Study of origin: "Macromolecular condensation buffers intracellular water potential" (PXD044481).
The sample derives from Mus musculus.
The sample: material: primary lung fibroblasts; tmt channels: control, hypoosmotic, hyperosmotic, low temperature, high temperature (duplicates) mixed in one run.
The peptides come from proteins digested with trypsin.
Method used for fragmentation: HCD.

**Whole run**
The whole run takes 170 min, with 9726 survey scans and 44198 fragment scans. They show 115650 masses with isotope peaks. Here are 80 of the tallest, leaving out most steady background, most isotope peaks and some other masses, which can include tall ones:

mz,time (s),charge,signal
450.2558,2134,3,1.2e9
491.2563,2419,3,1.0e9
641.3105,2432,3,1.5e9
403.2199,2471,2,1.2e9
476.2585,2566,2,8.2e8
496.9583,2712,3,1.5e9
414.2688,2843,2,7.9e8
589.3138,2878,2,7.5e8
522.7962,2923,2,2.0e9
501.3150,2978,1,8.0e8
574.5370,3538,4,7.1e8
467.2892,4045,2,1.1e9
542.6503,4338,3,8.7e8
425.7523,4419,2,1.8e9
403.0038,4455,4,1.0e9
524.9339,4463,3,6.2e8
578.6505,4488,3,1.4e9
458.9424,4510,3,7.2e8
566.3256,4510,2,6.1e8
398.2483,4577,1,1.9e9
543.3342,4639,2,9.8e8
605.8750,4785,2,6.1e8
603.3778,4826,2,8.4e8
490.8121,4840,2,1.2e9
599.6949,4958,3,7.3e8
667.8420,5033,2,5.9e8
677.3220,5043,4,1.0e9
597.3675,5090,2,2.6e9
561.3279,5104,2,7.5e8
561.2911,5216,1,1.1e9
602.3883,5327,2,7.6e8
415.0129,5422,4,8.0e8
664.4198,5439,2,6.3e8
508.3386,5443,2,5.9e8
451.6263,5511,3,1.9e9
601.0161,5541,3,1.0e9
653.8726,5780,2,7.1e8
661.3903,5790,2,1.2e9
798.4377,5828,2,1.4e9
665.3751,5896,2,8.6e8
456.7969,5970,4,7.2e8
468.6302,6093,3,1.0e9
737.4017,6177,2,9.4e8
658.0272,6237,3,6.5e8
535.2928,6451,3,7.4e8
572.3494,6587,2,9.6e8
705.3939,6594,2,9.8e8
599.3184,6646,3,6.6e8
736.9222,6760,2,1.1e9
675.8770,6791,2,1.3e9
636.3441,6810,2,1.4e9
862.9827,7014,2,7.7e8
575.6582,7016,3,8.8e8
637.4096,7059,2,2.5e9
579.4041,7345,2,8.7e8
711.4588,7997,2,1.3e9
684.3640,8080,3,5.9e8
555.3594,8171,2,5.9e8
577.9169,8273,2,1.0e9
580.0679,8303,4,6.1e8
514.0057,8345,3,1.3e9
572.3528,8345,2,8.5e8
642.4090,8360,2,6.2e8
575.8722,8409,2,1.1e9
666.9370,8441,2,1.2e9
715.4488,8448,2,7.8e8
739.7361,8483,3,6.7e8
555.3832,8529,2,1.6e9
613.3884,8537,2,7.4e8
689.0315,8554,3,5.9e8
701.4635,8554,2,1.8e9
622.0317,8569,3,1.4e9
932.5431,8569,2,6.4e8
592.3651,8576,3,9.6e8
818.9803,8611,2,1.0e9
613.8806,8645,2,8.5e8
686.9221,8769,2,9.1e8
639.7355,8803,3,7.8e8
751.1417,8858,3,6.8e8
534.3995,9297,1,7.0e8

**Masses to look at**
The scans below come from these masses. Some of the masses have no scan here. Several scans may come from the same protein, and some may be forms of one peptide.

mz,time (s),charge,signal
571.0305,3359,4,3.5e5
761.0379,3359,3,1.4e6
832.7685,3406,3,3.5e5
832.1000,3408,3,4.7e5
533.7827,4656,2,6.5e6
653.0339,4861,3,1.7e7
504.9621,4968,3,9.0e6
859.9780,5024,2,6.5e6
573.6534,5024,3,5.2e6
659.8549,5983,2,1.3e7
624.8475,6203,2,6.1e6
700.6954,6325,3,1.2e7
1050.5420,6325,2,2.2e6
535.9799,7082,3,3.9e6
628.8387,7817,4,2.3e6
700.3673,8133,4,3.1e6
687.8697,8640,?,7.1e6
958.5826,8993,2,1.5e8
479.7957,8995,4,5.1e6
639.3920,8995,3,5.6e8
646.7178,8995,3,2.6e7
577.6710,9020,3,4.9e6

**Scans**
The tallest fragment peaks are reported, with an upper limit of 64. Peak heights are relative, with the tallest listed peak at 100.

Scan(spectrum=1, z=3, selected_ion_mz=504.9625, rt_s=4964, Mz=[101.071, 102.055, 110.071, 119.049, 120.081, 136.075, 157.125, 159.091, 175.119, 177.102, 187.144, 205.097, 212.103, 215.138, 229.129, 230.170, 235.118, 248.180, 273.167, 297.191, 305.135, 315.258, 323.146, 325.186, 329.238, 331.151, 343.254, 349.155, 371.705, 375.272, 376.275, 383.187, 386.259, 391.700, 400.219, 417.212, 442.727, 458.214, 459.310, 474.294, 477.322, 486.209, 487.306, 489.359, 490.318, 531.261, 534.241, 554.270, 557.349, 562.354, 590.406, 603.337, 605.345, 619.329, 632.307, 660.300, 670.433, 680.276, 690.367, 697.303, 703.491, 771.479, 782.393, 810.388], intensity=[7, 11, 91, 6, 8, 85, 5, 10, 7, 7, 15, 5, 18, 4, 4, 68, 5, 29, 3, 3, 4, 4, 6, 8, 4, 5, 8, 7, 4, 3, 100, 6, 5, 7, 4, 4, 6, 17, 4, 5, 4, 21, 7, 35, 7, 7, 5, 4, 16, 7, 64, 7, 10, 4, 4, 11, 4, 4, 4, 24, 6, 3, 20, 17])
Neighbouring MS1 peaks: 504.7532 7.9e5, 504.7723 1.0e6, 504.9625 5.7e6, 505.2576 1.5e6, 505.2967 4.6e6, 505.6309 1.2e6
Peak assignments: y1 +K[+229.1629] at 376.275 | y2 +L at 489.359 | y3 +T at 590.406 | y4 +I at 703.491 | b4 at 486.209 | b6 +PN at 697.303 | b7 +I at 810.388 | b6-NH3 at 680.276 | a4 at 458.214 | a7 at 782.393 | int(IT-CO) at 187.144 | int(PN) at 212.103 | int(IT) at 215.138 | int(HP) at 235.118 | int(GQH) at 323.146 | int(PNI) at 325.186 | immonium Q at 101.071 | immonium H at 110.071 | immonium Y at 136.075 | whole tag at 230.170
Sequence: YGQHPNIITLK[+229.1629]
Confidence in the match: firm
Alternatives: none close

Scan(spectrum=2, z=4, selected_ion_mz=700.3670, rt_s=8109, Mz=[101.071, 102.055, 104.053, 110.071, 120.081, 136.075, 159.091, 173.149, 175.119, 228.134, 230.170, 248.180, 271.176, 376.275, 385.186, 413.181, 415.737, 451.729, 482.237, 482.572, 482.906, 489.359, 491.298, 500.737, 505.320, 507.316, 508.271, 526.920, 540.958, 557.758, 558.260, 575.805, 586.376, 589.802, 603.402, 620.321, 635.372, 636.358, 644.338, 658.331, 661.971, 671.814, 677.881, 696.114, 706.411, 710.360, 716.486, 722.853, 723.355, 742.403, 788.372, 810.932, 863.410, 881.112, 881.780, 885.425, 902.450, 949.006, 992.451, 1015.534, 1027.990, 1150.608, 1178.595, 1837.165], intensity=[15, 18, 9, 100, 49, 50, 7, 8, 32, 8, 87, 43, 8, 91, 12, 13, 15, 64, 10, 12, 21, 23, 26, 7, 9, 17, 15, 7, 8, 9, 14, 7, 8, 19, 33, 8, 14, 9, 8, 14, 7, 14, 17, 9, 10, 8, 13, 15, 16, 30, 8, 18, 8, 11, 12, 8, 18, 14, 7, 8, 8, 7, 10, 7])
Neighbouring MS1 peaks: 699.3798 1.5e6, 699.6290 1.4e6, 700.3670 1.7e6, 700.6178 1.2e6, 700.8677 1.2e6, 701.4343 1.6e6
Peak assignments: y1 +K[+229.1629] at 376.275 | y2 +L at 489.359 | y3 +N at 603.402 | y4 +I at 716.486 | y10²⁺ at 677.881 | y11²⁺ +E at 742.403 | y12²⁺ +H at 810.932 | y12³⁺ at 540.958 | y14²⁺ +LY at 949.006 | b6 at 902.450 | b6²⁺ at 451.729 | b7 +L at 1015.534 | b7²⁺ at 508.271 | b8 +Y at 1178.595 | b8²⁺ at 589.802 | b9²⁺ +H at 658.331 | b10²⁺ +E at 722.853 | b10³⁺ at 482.237 | b11²⁺ +M at 788.372 | b15²⁺ at 992.451 | b15³⁺ at 661.971 | y3-NH3 at 586.376 | b6-NH3 at 885.425 | a8 at 1150.608 | prec-NH3⁴⁺ at 696.114 | int(IN) at 228.134 | immonium E at 102.055 | immonium M at 104.053 | immonium H at 110.071 | immonium Y at 136.075 | whole tag at 230.170 | b10³⁺ 13C at 482.572 | b10³⁺ 13C2 at 482.906 | b10²⁺ 13C at 723.355
Sequence: [+229.1629]-TREGNDLYHEMIESGVINLK[+229.1629] with a sodium ion in place of a proton (+21.982 Da); the site is not settled
Confidence in the match: good
Alternatives: none close

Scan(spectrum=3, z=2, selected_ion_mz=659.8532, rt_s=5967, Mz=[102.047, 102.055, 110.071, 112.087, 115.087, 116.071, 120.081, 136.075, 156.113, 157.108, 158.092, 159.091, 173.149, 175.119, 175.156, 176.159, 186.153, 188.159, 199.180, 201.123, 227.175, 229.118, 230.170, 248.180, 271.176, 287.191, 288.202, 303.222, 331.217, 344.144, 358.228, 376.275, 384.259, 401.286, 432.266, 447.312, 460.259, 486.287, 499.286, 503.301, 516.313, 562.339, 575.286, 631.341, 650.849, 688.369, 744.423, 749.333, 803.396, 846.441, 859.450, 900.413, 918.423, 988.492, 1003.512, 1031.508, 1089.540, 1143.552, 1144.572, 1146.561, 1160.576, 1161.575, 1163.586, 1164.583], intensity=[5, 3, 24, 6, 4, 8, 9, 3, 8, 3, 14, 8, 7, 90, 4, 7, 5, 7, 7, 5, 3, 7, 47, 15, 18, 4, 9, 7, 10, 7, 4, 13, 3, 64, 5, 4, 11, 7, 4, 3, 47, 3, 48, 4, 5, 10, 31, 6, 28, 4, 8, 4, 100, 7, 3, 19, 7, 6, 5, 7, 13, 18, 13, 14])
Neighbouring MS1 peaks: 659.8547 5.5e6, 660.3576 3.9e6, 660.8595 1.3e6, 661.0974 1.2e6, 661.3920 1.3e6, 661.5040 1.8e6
Peak assignments: y1 +R at 175.119 | y2 +I at 288.202 | y3 +I at 401.286 | y4 +D at 516.313 | y5 +D at 631.341 | y6 +L at 744.423 | y7 +D at 859.450 | y8 +E at 988.492 | b1 +[+229.1629]-T at 331.217 | b2 +E at 460.259 | b3 +D at 575.286 | b4 +L at 688.369 | b5 +D at 803.396 | b6 +D at 918.423 | b7 +I at 1031.508 | y1-H2O at 157.108 | y1-NH3 at 158.092 | y2-NH3 at 271.176 | y3-NH3 at 384.259 | y4-NH3 at 499.286 | b6-H2O at 900.413 | a1 at 303.222 | a2 at 432.266 | a7 at 1003.512 | prec-H2O²⁺ at 650.849 | int(II-CO) at 199.180 | int(DL-CO) at 201.123 | int(II) at 227.175 | int(DL) at 229.118 | int(DLD) at 344.144 | immonium E at 102.055 | immonium R-NH3 at 112.087 | whole tag at 230.170
Sequence: [+229.1629]-TEDLDDIIR
Confidence in the match: firm
Alternatives: none close

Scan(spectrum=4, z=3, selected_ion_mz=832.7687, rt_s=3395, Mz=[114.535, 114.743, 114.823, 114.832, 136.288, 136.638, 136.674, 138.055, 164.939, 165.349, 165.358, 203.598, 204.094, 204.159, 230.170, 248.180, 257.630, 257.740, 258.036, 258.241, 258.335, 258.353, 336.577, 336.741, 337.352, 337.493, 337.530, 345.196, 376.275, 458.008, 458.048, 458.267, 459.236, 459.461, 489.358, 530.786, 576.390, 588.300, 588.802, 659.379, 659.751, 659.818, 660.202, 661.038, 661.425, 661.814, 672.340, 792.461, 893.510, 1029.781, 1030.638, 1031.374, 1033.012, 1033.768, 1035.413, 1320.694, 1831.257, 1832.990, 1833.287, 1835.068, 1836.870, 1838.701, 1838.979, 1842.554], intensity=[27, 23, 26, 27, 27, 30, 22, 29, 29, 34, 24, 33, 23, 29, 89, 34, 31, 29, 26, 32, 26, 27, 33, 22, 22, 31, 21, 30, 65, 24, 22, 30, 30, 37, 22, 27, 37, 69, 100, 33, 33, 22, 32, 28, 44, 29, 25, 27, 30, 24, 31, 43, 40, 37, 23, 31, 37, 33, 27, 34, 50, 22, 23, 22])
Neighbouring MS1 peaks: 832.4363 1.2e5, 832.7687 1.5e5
Peak assignments: y1 +K[+229.1629] at 376.275 | y2 +L at 489.358 | y3 +S at 576.390 | y5 +SE at 792.461 | y6 +T at 893.510 | b1 +[+229.1629]-D at 345.196 | b5²⁺ at 530.786 | b6²⁺ +D at 588.300 | whole tag at 230.170 | b6²⁺ 13C at 588.802
Sequence: [+229.1629]-DEK[+229.1629]NDDGPSGQTSESLK[+229.1629] selected as M+2
Confidence in the match: good
Alternatives: none close

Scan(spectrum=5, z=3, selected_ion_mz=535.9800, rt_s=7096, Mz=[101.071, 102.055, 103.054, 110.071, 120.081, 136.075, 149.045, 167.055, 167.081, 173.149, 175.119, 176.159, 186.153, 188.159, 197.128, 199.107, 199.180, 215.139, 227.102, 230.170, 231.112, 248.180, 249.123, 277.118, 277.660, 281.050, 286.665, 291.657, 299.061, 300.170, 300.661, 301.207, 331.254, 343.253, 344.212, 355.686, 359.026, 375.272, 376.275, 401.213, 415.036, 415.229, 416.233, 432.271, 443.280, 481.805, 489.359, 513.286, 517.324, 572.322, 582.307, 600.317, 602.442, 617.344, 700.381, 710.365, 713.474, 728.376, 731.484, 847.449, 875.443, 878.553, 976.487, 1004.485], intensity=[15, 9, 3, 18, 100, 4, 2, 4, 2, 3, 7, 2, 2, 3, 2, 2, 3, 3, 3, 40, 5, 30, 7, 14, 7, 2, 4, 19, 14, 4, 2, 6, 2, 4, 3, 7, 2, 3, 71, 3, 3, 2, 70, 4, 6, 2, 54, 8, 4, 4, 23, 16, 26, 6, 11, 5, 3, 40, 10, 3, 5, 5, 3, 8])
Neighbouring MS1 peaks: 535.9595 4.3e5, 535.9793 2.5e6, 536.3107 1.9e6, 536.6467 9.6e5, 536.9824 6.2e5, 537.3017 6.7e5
Peak assignments: y1 +K[+229.1629] at 376.275 | y2 +L at 489.359 | y3 +L at 602.442 | y4 +E at 731.484 | y5 +F at 878.553 | b1 +[+229.1629]-A at 301.207 | b2 +D at 416.233 | b3 +P at 513.286 | b4 +S at 600.317 | b5 +Q at 728.376 | b6 +F at 875.443 | b7 +E at 1004.485 | y4-H2O at 713.474 | b4-H2O at 582.307 | b5-H2O at 710.365 | a4 at 572.322 | a5 at 700.381 | a6 at 847.449 | a7 at 976.487 | int(FE-CO) at 249.123 | int(FE) at 277.118 | immonium Q at 101.071 | immonium E at 102.055 | immonium F at 120.081 | whole tag at 230.170
Sequence: [+229.1629]-ADPSQFELLK[+229.1629]
Confidence in the match: firm
Alternatives: none close

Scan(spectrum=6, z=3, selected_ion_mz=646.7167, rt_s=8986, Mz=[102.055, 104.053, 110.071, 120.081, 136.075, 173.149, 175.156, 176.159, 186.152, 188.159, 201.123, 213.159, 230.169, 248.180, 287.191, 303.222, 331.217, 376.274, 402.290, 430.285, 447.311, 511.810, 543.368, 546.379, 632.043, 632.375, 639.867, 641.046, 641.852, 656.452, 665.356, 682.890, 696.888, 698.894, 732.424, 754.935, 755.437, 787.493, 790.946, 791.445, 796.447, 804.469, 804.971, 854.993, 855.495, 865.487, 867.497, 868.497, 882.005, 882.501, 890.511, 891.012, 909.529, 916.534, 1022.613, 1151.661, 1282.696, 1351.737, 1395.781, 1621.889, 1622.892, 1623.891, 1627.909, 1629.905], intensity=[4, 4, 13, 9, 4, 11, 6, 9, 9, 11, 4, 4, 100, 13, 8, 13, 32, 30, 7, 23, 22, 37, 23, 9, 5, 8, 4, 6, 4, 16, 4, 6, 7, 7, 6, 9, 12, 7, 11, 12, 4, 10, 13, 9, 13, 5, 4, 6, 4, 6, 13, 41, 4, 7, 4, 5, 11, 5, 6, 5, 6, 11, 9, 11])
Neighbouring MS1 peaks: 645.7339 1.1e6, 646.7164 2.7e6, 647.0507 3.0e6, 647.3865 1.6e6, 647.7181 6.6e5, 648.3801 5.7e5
Peak assignments: nothing assigned
Sequence: no peptide assigned

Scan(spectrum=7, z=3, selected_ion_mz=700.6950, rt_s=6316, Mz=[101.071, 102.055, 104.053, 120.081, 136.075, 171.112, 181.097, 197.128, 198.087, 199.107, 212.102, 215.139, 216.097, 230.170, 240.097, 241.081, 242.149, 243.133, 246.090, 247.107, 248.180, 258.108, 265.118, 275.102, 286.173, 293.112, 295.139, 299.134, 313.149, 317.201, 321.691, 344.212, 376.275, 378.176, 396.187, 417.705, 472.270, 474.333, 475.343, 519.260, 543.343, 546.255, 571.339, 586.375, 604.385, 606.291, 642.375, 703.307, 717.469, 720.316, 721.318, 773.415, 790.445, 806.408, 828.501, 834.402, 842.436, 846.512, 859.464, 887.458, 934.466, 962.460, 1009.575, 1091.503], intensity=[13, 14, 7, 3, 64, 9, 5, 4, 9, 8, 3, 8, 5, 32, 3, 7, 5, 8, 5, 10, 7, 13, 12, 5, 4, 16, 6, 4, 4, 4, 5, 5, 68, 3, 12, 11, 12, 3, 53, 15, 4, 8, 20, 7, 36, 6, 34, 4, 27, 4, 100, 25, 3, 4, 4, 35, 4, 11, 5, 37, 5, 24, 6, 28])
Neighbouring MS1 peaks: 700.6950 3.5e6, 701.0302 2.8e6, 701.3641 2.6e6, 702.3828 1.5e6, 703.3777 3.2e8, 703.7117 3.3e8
Peak assignments: y1 +K[+229.1629] at 376.275 | y2 +V at 475.343 | y3 +E at 604.385 | y4 +L at 717.469 | y5 +E at 846.512 | y6 +Y at 1009.575 | b1 +[+229.1629]-S at 317.201 | b3 +SD at 519.260 | b4 +S at 606.291 | b5 +D at 721.318 | b6 +L at 834.402 | b7 +Q at 962.460 | b8 +E at 1091.503 | y3-H2O at 586.375 | y5-H2O at 828.501 | b5-H2O at 703.307 | a6 at 806.408 | a7 at 934.466 | int(EL-CO) at 215.139 | int(QE-H2O) at 240.097 | int(LQ) at 242.149 | int(EL) at 243.133 | int(QE) at 258.108 | int(EY-CO) at 265.118 | int(EY-H2O) at 275.102 | int(EY) at 293.112 | immonium Q at 101.071 | immonium E at 102.055 | immonium Y at 136.075 | whole tag at 230.170
Sequence: [+229.1629]-SSDSDLQEYELEVK[+229.1629]
Confidence in the match: firm
Alternatives: none close

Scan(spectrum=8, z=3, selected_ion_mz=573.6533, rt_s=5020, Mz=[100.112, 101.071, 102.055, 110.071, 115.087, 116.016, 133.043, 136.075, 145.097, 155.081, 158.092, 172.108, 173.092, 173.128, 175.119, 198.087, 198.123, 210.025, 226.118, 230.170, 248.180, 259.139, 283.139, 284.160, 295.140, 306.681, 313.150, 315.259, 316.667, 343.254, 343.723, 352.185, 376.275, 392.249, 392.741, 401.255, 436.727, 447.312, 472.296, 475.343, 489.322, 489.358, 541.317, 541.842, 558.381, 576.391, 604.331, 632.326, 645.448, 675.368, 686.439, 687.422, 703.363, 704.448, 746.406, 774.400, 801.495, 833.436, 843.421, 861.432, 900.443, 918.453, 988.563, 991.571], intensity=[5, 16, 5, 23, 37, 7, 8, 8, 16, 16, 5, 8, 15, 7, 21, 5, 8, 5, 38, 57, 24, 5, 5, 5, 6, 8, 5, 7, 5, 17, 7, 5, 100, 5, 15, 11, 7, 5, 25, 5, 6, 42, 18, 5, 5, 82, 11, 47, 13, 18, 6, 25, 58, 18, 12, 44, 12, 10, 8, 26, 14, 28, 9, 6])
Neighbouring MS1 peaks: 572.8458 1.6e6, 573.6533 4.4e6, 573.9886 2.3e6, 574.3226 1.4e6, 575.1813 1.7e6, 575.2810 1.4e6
Peak assignments: y1 +K[+229.1629] at 376.275 | y2 +L at 489.358 | y3 +S at 576.391 | y4 +Q at 704.448 | y5 +P at 801.495 | y5²⁺ at 401.255 | b1 +[+229.1629]-L at 343.254 | b2 +E at 472.296 | b3 +C[+57.0215] at 632.326 | b4 +A at 703.363 | b5 +A at 774.400 | b6 +S at 861.432 | b7 +G at 918.453 | y3-H2O at 558.381 | y4-H2O at 686.439 | y4-NH3 at 687.422 | y4-H2O²⁺ at 343.723 | y5-H2O²⁺ at 392.249 | y5-NH3²⁺ at 392.741 | b6-H2O at 843.421 | b7-H2O at 900.443 | a1 at 315.259 | a3 at 604.331 | a4 at 675.368 | a5 at 746.406 | a6 at 833.436 | int(GP) at 155.081 | int(PQ-CO) at 198.123 | int(PQ) at 226.118 | int(GPQ) at 283.139 | int(PQS-H2O) at 295.140 | int(PQS) at 313.150 | immonium Q at 101.071 | immonium E at 102.055 | immonium C(cam) at 133.043 | whole tag at 230.170
Sequence: [+229.1629]-LEC[+57.0215]AASGPQSLK[+229.1629]
Confidence in the match: firm
Alternatives: none close

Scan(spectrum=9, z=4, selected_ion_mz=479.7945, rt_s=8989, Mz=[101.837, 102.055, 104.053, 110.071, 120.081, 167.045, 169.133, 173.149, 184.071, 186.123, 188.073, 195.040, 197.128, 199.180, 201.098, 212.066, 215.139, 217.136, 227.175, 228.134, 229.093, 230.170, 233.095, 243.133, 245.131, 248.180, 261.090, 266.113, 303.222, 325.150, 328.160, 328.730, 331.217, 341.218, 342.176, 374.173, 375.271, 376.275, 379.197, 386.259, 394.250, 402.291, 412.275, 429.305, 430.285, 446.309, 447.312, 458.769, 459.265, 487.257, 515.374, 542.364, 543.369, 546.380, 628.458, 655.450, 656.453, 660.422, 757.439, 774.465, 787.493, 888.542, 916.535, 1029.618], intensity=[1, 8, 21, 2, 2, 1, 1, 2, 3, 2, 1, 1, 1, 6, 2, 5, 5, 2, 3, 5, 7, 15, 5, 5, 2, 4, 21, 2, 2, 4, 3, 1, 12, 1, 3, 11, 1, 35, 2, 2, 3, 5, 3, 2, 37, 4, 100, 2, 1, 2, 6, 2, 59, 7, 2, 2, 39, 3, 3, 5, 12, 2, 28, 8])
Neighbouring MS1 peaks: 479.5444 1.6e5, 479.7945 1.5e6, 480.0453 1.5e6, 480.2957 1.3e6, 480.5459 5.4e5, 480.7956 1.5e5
Peak assignments: y1 +K[+229.1629] at 376.275 | y2 +A at 447.312 | y3 +V at 546.380 | y4 +N at 660.422 | y5 +N at 774.465 | b1 +[+229.1629]-T at 331.217 | b2 +V at 430.285 | b3 +L at 543.369 | b4 +I at 656.453 | b5 +M at 787.493 | b6 +E at 916.535 | b7 +L at 1029.618 | y5-NH3 at 757.439 | b2-H2O at 412.275 | a1 at 303.222 | a2 at 402.291 | a3 at 515.374 | a4 at 628.458 | a6 at 888.542 | int(LI-CO) at 199.180 | int(NN-CO) at 201.098 | int(EL-CO) at 215.139 | int(IM-CO) at 217.136 | int(LI) at 227.175 | int(IN) at 228.134 | int(NN) at 229.093 | int(ME-CO) at 233.095 | int(EL) at 243.133 | int(IM) at 245.131 | int(ME) at 261.090 | int(NNV) at 328.160 | int(LIN) at 341.218 | int(INN) at 342.176 | int(IME) at 374.173 | int(LIME) at 487.257 | immonium E at 102.055 | immonium M at 104.053 | whole tag at 230.170
Sequence: [+229.1629]-TVLIMELINNVAK[+229.1629]
Confidence in the match: firm
Alternatives: none close

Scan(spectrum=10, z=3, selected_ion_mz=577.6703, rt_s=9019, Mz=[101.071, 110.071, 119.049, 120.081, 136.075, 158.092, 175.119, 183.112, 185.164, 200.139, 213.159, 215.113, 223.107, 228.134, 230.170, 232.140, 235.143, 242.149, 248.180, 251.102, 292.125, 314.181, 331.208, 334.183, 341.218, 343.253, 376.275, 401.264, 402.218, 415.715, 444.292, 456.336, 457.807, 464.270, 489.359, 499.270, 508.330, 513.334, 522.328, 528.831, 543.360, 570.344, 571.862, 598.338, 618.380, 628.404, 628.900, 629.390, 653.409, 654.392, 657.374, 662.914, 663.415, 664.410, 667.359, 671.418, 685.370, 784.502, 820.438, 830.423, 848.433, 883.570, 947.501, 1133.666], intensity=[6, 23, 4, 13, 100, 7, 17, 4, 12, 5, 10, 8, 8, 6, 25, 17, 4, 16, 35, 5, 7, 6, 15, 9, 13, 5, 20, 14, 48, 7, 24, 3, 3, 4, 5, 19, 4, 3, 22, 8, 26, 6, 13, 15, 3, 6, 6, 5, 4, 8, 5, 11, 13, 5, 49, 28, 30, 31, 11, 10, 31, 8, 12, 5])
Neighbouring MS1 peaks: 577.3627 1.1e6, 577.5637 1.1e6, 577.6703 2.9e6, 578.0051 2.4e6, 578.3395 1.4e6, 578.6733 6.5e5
Peak assignments: y1 +R at 175.119 | y2 +G at 232.140 | y3 +V at 331.208 | y4 +L at 444.292 | y5 +V at 543.360 | y6 +Q at 671.418 | y7 +L at 784.502 | y8 +V at 883.570 | y10 +SY at 1133.666 | b2 +[+229.1629]-GD at 402.218 | b3 +P at 499.270 | b4 +V at 598.338 | b5 +S at 685.370 | b6 +Y at 848.433 | b7 +V at 947.501 | y1-NH3 at 158.092 | y2-NH3 at 215.113 | y3-NH3 at 314.181 | y6-NH3 at 654.392 | b5-H2O at 667.359 | b6-H2O at 830.423 | a4 at 570.344 | a5 at 657.374 | a6 at 820.438 | int(VL-CO) at 185.164 | int(QV-CO) at 200.139 | int(VL) at 213.159 | int(SY-CO) at 223.107 | int(QV) at 228.134 | int(LQ) at 242.149 | int(SY) at 251.102 | int(VLQ) at 341.218 | immonium Q at 101.071 | immonium Y at 136.075 | whole tag at 230.170
Sequence: [+229.1629]-GDPVSYVLQVLVGR
Confidence in the match: firm
Alternatives: none close

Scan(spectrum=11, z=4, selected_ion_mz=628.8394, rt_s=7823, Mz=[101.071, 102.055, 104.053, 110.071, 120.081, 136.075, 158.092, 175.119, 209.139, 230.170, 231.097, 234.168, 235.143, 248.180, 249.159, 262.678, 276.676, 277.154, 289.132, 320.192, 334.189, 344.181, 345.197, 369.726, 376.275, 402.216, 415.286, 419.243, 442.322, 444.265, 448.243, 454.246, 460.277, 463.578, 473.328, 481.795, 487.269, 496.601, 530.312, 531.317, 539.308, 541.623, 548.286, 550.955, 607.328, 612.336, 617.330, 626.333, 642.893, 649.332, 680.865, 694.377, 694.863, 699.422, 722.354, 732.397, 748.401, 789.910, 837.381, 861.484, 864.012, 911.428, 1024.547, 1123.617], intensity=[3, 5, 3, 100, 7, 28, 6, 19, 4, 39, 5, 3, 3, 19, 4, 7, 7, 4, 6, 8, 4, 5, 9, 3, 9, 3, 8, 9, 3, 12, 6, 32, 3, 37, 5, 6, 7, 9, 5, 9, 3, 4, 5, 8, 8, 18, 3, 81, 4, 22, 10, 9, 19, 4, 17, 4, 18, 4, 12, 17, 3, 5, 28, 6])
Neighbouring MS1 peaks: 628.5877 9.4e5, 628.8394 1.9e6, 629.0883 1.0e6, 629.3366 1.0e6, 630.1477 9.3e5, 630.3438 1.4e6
Peak assignments: y1 +R at 175.119 | y3 +LM at 419.243 | y4 +E at 548.286 | y5 +T at 649.332 | y6 +V at 748.401 | y7 +L at 861.484 | y8 +Y at 1024.547 | y9 +V at 1123.617 | b1 +[+229.1629]-D at 345.197 | b2 +V at 444.265 | b3 +Y at 607.328 | b4 +D at 722.354 | b5 +D at 837.381 | b7²⁺ +GK[+229.1629] at 626.333 | b8²⁺ +H at 694.863 | b8³⁺ at 463.578 | b9³⁺ +V at 496.601 | b10³⁺ +Y at 550.955 | y1-NH3 at 158.092 | y2-NH3 at 289.132 | y3-NH3 at 402.216 | b7-H2O²⁺ at 617.330 | int(TE) at 231.097 | int(YL-CO) at 249.159 | int(YL) at 277.154 | int(TEL) at 344.181 | int(GK[+229.1629]) at 415.286 | int(DGK[+229.1629]) at 530.312 | immonium E at 102.055 | immonium M at 104.053 | immonium H at 110.071 | immonium Y at 136.075 | whole tag at 230.170 | int(DGK[+229.1629]) 13C at 531.317
Sequence: [+229.1629]-DVYDDGK[+229.1629]HVYLVTELMR selected as M+1
Confidence in the match: firm
Alternatives: none close

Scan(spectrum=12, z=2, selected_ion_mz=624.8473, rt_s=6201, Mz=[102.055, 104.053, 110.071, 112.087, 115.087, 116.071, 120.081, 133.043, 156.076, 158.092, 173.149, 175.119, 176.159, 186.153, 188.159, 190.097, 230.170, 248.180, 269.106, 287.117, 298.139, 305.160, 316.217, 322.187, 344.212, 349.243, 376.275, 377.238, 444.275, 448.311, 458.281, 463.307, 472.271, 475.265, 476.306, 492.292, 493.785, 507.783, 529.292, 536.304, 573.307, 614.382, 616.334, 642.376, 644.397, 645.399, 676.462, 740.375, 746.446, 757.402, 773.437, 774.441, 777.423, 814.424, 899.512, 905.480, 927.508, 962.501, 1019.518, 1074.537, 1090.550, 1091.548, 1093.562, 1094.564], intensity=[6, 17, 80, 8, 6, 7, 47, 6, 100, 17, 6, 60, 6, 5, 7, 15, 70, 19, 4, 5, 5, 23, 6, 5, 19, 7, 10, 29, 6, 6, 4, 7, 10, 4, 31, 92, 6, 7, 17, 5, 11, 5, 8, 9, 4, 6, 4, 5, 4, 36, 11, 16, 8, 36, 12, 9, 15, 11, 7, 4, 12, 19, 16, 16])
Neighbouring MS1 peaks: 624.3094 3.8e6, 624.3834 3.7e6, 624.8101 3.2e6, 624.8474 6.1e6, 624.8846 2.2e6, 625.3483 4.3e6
Peak assignments: y1 +R at 175.119 | y2 +F at 322.187 | y4 +GL at 492.292 | y7 +GLD at 777.423 | y8 +Q at 905.480 | b1 +[+229.1629]-N at 344.212 | b2 +Q at 472.271 | b3 +G at 529.292 | b4 +L at 642.376 | b5 +D at 757.402 | b6 +G at 814.424 | b7 +L at 927.508 | y1-NH3 at 158.092 | y2-NH3 at 305.160 | y4-NH3 at 475.265 | b5-NH3 at 740.375 | a1 at 316.217 | a2 at 444.275 | a4 at 614.382 | a7 at 899.512 | prec-NH3²⁺ at 616.334 | immonium R-NH3 at 112.087 | immonium F at 120.081 | whole tag at 230.170
Sequence: [+229.1629]-NQGLDGLFR
Confidence in the match: firm
Alternatives: none close

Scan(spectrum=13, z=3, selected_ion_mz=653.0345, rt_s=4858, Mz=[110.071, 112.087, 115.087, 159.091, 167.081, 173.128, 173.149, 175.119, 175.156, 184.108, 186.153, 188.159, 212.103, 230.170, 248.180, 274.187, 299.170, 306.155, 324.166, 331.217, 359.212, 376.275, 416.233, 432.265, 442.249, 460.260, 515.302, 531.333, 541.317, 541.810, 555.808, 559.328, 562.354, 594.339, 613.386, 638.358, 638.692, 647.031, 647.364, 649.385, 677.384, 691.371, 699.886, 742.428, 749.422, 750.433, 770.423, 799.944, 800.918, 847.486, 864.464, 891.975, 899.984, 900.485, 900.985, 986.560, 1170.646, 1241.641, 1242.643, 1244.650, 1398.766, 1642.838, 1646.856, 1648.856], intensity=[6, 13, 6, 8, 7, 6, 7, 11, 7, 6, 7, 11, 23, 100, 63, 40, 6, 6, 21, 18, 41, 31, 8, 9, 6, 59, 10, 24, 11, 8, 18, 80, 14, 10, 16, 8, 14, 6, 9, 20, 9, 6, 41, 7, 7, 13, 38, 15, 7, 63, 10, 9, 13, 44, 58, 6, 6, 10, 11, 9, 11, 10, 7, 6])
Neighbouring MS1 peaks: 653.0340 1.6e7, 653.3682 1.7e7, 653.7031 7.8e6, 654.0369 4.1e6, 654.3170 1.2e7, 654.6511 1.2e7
Peak assignments: y1 +K[+229.1629] at 376.275 | y2 +W at 562.354 | y3 +S at 649.385 | y4 +T at 750.433 | y5 +P at 847.486 | y8²⁺ +PSR at 594.339 | y10 +PN at 1398.766 | y10²⁺ at 699.886 | y11²⁺ +V at 749.422 | y12²⁺ +T at 799.944 | b1 +[+229.1629]-E at 359.212 | b2 +T at 460.260 | b3 +V at 559.328 | b5 +PN at 770.423 | b8²⁺ +PSR at 555.808 | y6-NH3 at 986.560 | y8-NH3 at 1170.646 | y10-NH3²⁺ at 691.371 | b2-H2O at 442.249 | b3-H2O at 541.317 | a1 at 331.217 | a2 at 432.265 | a3 at 531.333 | a5 at 742.428 | prec-H2O³⁺ at 647.031 | prec-NH3³⁺ at 647.364 | int(PN-CO) at 184.108 | int(PN) at 212.103 | immonium R-NH3 at 112.087 | immonium W at 159.091 | whole tag at 230.170
Sequence: [+229.1629]-ETVPNPSRPTSWK[+229.1629]
Confidence in the match: firm
Alternatives: none close

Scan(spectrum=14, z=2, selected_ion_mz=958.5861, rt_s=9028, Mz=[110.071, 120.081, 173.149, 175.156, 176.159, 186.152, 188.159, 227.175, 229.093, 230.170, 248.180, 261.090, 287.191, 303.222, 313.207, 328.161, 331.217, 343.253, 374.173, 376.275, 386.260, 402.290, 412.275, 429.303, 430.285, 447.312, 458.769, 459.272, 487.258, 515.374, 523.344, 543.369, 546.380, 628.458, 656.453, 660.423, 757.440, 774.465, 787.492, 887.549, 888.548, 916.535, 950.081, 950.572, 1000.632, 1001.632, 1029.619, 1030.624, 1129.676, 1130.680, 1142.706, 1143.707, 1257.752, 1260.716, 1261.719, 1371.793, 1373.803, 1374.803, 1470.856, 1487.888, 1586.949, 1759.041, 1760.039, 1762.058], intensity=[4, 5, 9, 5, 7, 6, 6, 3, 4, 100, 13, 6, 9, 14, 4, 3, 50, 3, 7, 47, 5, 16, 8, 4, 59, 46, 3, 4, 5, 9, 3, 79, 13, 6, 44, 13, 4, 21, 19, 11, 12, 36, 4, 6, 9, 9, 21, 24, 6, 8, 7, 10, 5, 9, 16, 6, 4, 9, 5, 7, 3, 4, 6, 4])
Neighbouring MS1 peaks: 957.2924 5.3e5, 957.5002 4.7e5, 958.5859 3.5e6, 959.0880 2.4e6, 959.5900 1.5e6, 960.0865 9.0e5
The same neutral mass as scan 9, in a different charge state. The peaks in common include that scan's b5, b6, b7, y1, y2, y3, y4 and y5.
Peak assignments: y1 +K[+229.1629] at 376.275 | y2 +A at 447.312 | y3 +V at 546.380 | y4 +N at 660.423 | y5 +N at 774.465 | y6 +I at 887.549 | y7 +L at 1000.632 | y8 +E at 1129.676 | y9 +M at 1260.716 | y10 +I at 1373.803 | b1 +[+229.1629]-T at 331.217 | b2 +V at 430.285 | b3 +L at 543.369 | b4 +I at 656.453 | b5 +M at 787.492 | b6 +E at 916.535 | b7 +L at 1029.619 | b8 +I at 1142.706 | y2-H2O at 429.303 | y5-NH3 at 757.440 | b2-H2O at 412.275 | a1 at 303.222 | a2 at 402.290 | a3 at 515.374 | a4 at 628.458 | int(LI) at 227.175 | int(NN) at 229.093 | int(ME) at 261.090 | int(NNV) at 328.161 | int(IME) at 374.173 | int(LIME) at 487.258 | whole tag at 230.170 | y6 13C at 888.548 | y7 13C at 1001.632 | b7 13C at 1030.624 | y8 13C at 1130.680
Sequence: [+229.1629]-TVLIMELINNVAK[+229.1629]
Confidence in the match: firm
Alternatives: none close

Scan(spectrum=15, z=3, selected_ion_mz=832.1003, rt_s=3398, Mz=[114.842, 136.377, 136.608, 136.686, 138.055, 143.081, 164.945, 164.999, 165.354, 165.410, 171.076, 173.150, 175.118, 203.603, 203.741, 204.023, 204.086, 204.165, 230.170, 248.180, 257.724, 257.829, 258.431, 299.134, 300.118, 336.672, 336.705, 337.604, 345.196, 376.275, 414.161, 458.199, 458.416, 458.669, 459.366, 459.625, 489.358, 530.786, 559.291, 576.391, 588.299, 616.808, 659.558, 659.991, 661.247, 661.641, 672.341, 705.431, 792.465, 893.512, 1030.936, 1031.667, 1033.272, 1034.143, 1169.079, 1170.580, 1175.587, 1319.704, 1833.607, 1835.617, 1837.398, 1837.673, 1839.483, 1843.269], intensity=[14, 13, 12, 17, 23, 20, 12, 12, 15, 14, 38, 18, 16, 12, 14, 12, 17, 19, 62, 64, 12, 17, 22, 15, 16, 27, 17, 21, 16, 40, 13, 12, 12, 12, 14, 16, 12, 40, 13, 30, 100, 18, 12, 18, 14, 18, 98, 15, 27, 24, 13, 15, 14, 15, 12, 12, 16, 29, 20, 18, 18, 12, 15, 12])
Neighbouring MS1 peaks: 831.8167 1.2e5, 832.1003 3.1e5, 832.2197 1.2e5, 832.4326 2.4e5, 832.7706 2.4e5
Peak assignments: y1 +K[+229.1629] at 376.275 | y2 +L at 489.358 | y3 +S at 576.391 | y4 +E at 705.431 | y5 +S at 792.465 | y6 +T at 893.512 | y11 at 1319.704 | b1 +[+229.1629]-D at 345.196 | b5²⁺ at 530.786 | b6 +D at 1175.587 | b6²⁺ at 588.299 | b7²⁺ +G at 616.808 | int(GPSG) at 299.134 | whole tag at 230.170
Sequence: [+229.1629]-DEK[+229.1629]NDDGPSGQTSESLK[+229.1629]
Confidence in the match: firm
Alternatives: none close

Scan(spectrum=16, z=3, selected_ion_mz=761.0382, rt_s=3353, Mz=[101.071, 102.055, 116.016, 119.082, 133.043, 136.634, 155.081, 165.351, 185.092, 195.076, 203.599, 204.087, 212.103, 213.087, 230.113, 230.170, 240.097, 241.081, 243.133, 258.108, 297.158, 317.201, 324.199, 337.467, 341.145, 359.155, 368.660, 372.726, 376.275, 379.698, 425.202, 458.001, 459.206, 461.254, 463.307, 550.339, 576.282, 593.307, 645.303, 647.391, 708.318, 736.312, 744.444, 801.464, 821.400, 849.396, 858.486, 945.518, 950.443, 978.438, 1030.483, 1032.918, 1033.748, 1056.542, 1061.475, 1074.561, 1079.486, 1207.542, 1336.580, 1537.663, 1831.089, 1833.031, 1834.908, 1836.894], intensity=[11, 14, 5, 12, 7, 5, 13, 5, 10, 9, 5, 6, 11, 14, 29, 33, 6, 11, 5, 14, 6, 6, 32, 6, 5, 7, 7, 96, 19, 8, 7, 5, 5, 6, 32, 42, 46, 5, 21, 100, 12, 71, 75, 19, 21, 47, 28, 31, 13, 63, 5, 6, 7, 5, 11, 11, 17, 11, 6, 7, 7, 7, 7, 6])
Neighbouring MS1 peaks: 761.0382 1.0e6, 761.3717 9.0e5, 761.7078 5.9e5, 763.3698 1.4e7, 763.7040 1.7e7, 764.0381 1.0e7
Peak assignments: y1 +K[+229.1629] at 376.275 | y2 +S at 463.307 | y3 +S at 550.339 | y4 +P at 647.391 | y4²⁺ at 324.199 | y5 +P at 744.444 | y5²⁺ at 372.726 | y6 +G at 801.464 | y7 +G at 858.486 | y8 +S at 945.518 | y9 +E at 1074.561 | b1 +[+229.1629]-S at 317.201 | b3 +GS at 461.254 | b4 +D at 576.282 | b5 +C[+57.0215] at 736.312 | b6 +L at 849.396 | b7 +E at 978.438 | b8 +T at 1079.486 | b9 +Q at 1207.542 | b10 +E at 1336.580 | b13 +SGG at 1537.663 | y9-H2O at 1056.542 | b8-H2O at 1061.475 | a5 at 708.318 | a6 at 821.400 | a7 at 950.443 | int(GP) at 155.081 | int(PS) at 185.092 | int(GGP) at 212.103 | int(TQ) at 230.113 | int(QE-H2O) at 240.097 | int(LE) at 243.133 | int(QE) at 258.108 | int(ETQ-H2O) at 341.145 | int(ETQ) at 359.155 | immonium Q at 101.071 | immonium E at 102.055 | immonium C(cam) at 133.043 | whole tag at 230.170
Sequence: [+229.1629]-SGSDC[+57.0215]LETQESGGPPSSK[+229.1629]
Confidence in the match: firm
Alternatives: none close

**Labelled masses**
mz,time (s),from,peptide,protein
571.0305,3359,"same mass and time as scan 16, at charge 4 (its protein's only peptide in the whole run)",[+229.1629]-SGSDC[+57.0215]LETQESGGPPSSK[+229.1629],Ppp4r2 (rests on one peptide)
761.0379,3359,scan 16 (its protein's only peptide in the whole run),[+229.1629]-SGSDC[+57.0215]LETQESGGPPSSK[+229.1629],Ppp4r2 (rests on one peptide)
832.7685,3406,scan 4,[+229.1629]-DEK[+229.1629]NDDGPSGQTSESLK[+229.1629] selected as M+2,Sltm
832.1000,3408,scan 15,[+229.1629]-DEK[+229.1629]NDDGPSGQTSESLK[+229.1629],Sltm
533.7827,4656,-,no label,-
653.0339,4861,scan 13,[+229.1629]-ETVPNPSRPTSWK[+229.1629],Sltm
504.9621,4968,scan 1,YGQHPNIITLK[+229.1629],Rps6ka1 (or a close relative)
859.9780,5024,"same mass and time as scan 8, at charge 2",[+229.1629]-LEC[+57.0215]AASGPQSLK[+229.1629],Fndc3b
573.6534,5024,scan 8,[+229.1629]-LEC[+57.0215]AASGPQSLK[+229.1629],Fndc3b
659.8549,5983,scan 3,[+229.1629]-TEDLDDIIR,Scel
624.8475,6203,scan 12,[+229.1629]-NQGLDGLFR,Scel
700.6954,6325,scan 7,[+229.1629]-SSDSDLQEYELEVK[+229.1629],Fndc3b
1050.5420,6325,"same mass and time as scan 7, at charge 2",[+229.1629]-SSDSDLQEYELEVK[+229.1629],Fndc3b
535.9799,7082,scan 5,[+229.1629]-ADPSQFELLK[+229.1629],Rps6ka1 (or a close relative)
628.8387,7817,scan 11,[+229.1629]-DVYDDGK[+229.1629]HVYLVTELMR selected as M+1,Rps6ka1
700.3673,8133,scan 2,[+229.1629]-TREGNDLYHEMIESGVINLK[+229.1629] + a sodium ion in place of a proton (+21.982 Da) (site open),Atp5f1b
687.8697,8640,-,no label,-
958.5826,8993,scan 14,[+229.1629]-TVLIMELINNVAK[+229.1629],Atp5f1b
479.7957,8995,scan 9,[+229.1629]-TVLIMELINNVAK[+229.1629],Atp5f1b
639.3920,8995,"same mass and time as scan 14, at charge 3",[+229.1629]-TVLIMELINNVAK[+229.1629],Atp5f1b
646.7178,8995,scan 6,no label,-
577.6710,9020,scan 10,[+229.1629]-GDPVSYVLQVLVGR,Fndc3b

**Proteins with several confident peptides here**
- Scans 1, 5 and 11: 3 peptides of Ribosomal protein S6 kinase alpha-1 (Rps6ka1, P18653). These scans cover residues 57-66 and 455-482 of its 724 residues. 2 of the peptides could also come from a close relative.
- Scans 2, 9 and 14: 2 peptides of ATP synthase F(1) complex catalytic subunit beta, mitochondrial (Atp5f1b, P56480). These scans cover residues 213-225 and 240-259 of its 529 residues.
- Scans 3 and 12: 2 peptides of Sciellin (Scel, Q9EQG3). These scans cover residues 207-215 and 242-250 of its 652 residues.
- Scans 4, 13 and 15: 2 peptides of SAFB-like transcription modulator (Sltm, Q8CH25). These scans cover residues 524-540 and 869-881 of its 1031 residues.
- Scans 7, 8 and 10: 3 peptides of Fibronectin type III domain-containing protein 3B (Fndc3b, Q6NWW9). These scans cover residues 260-273, 967-978 and 1085-1098 of its 1207 residues.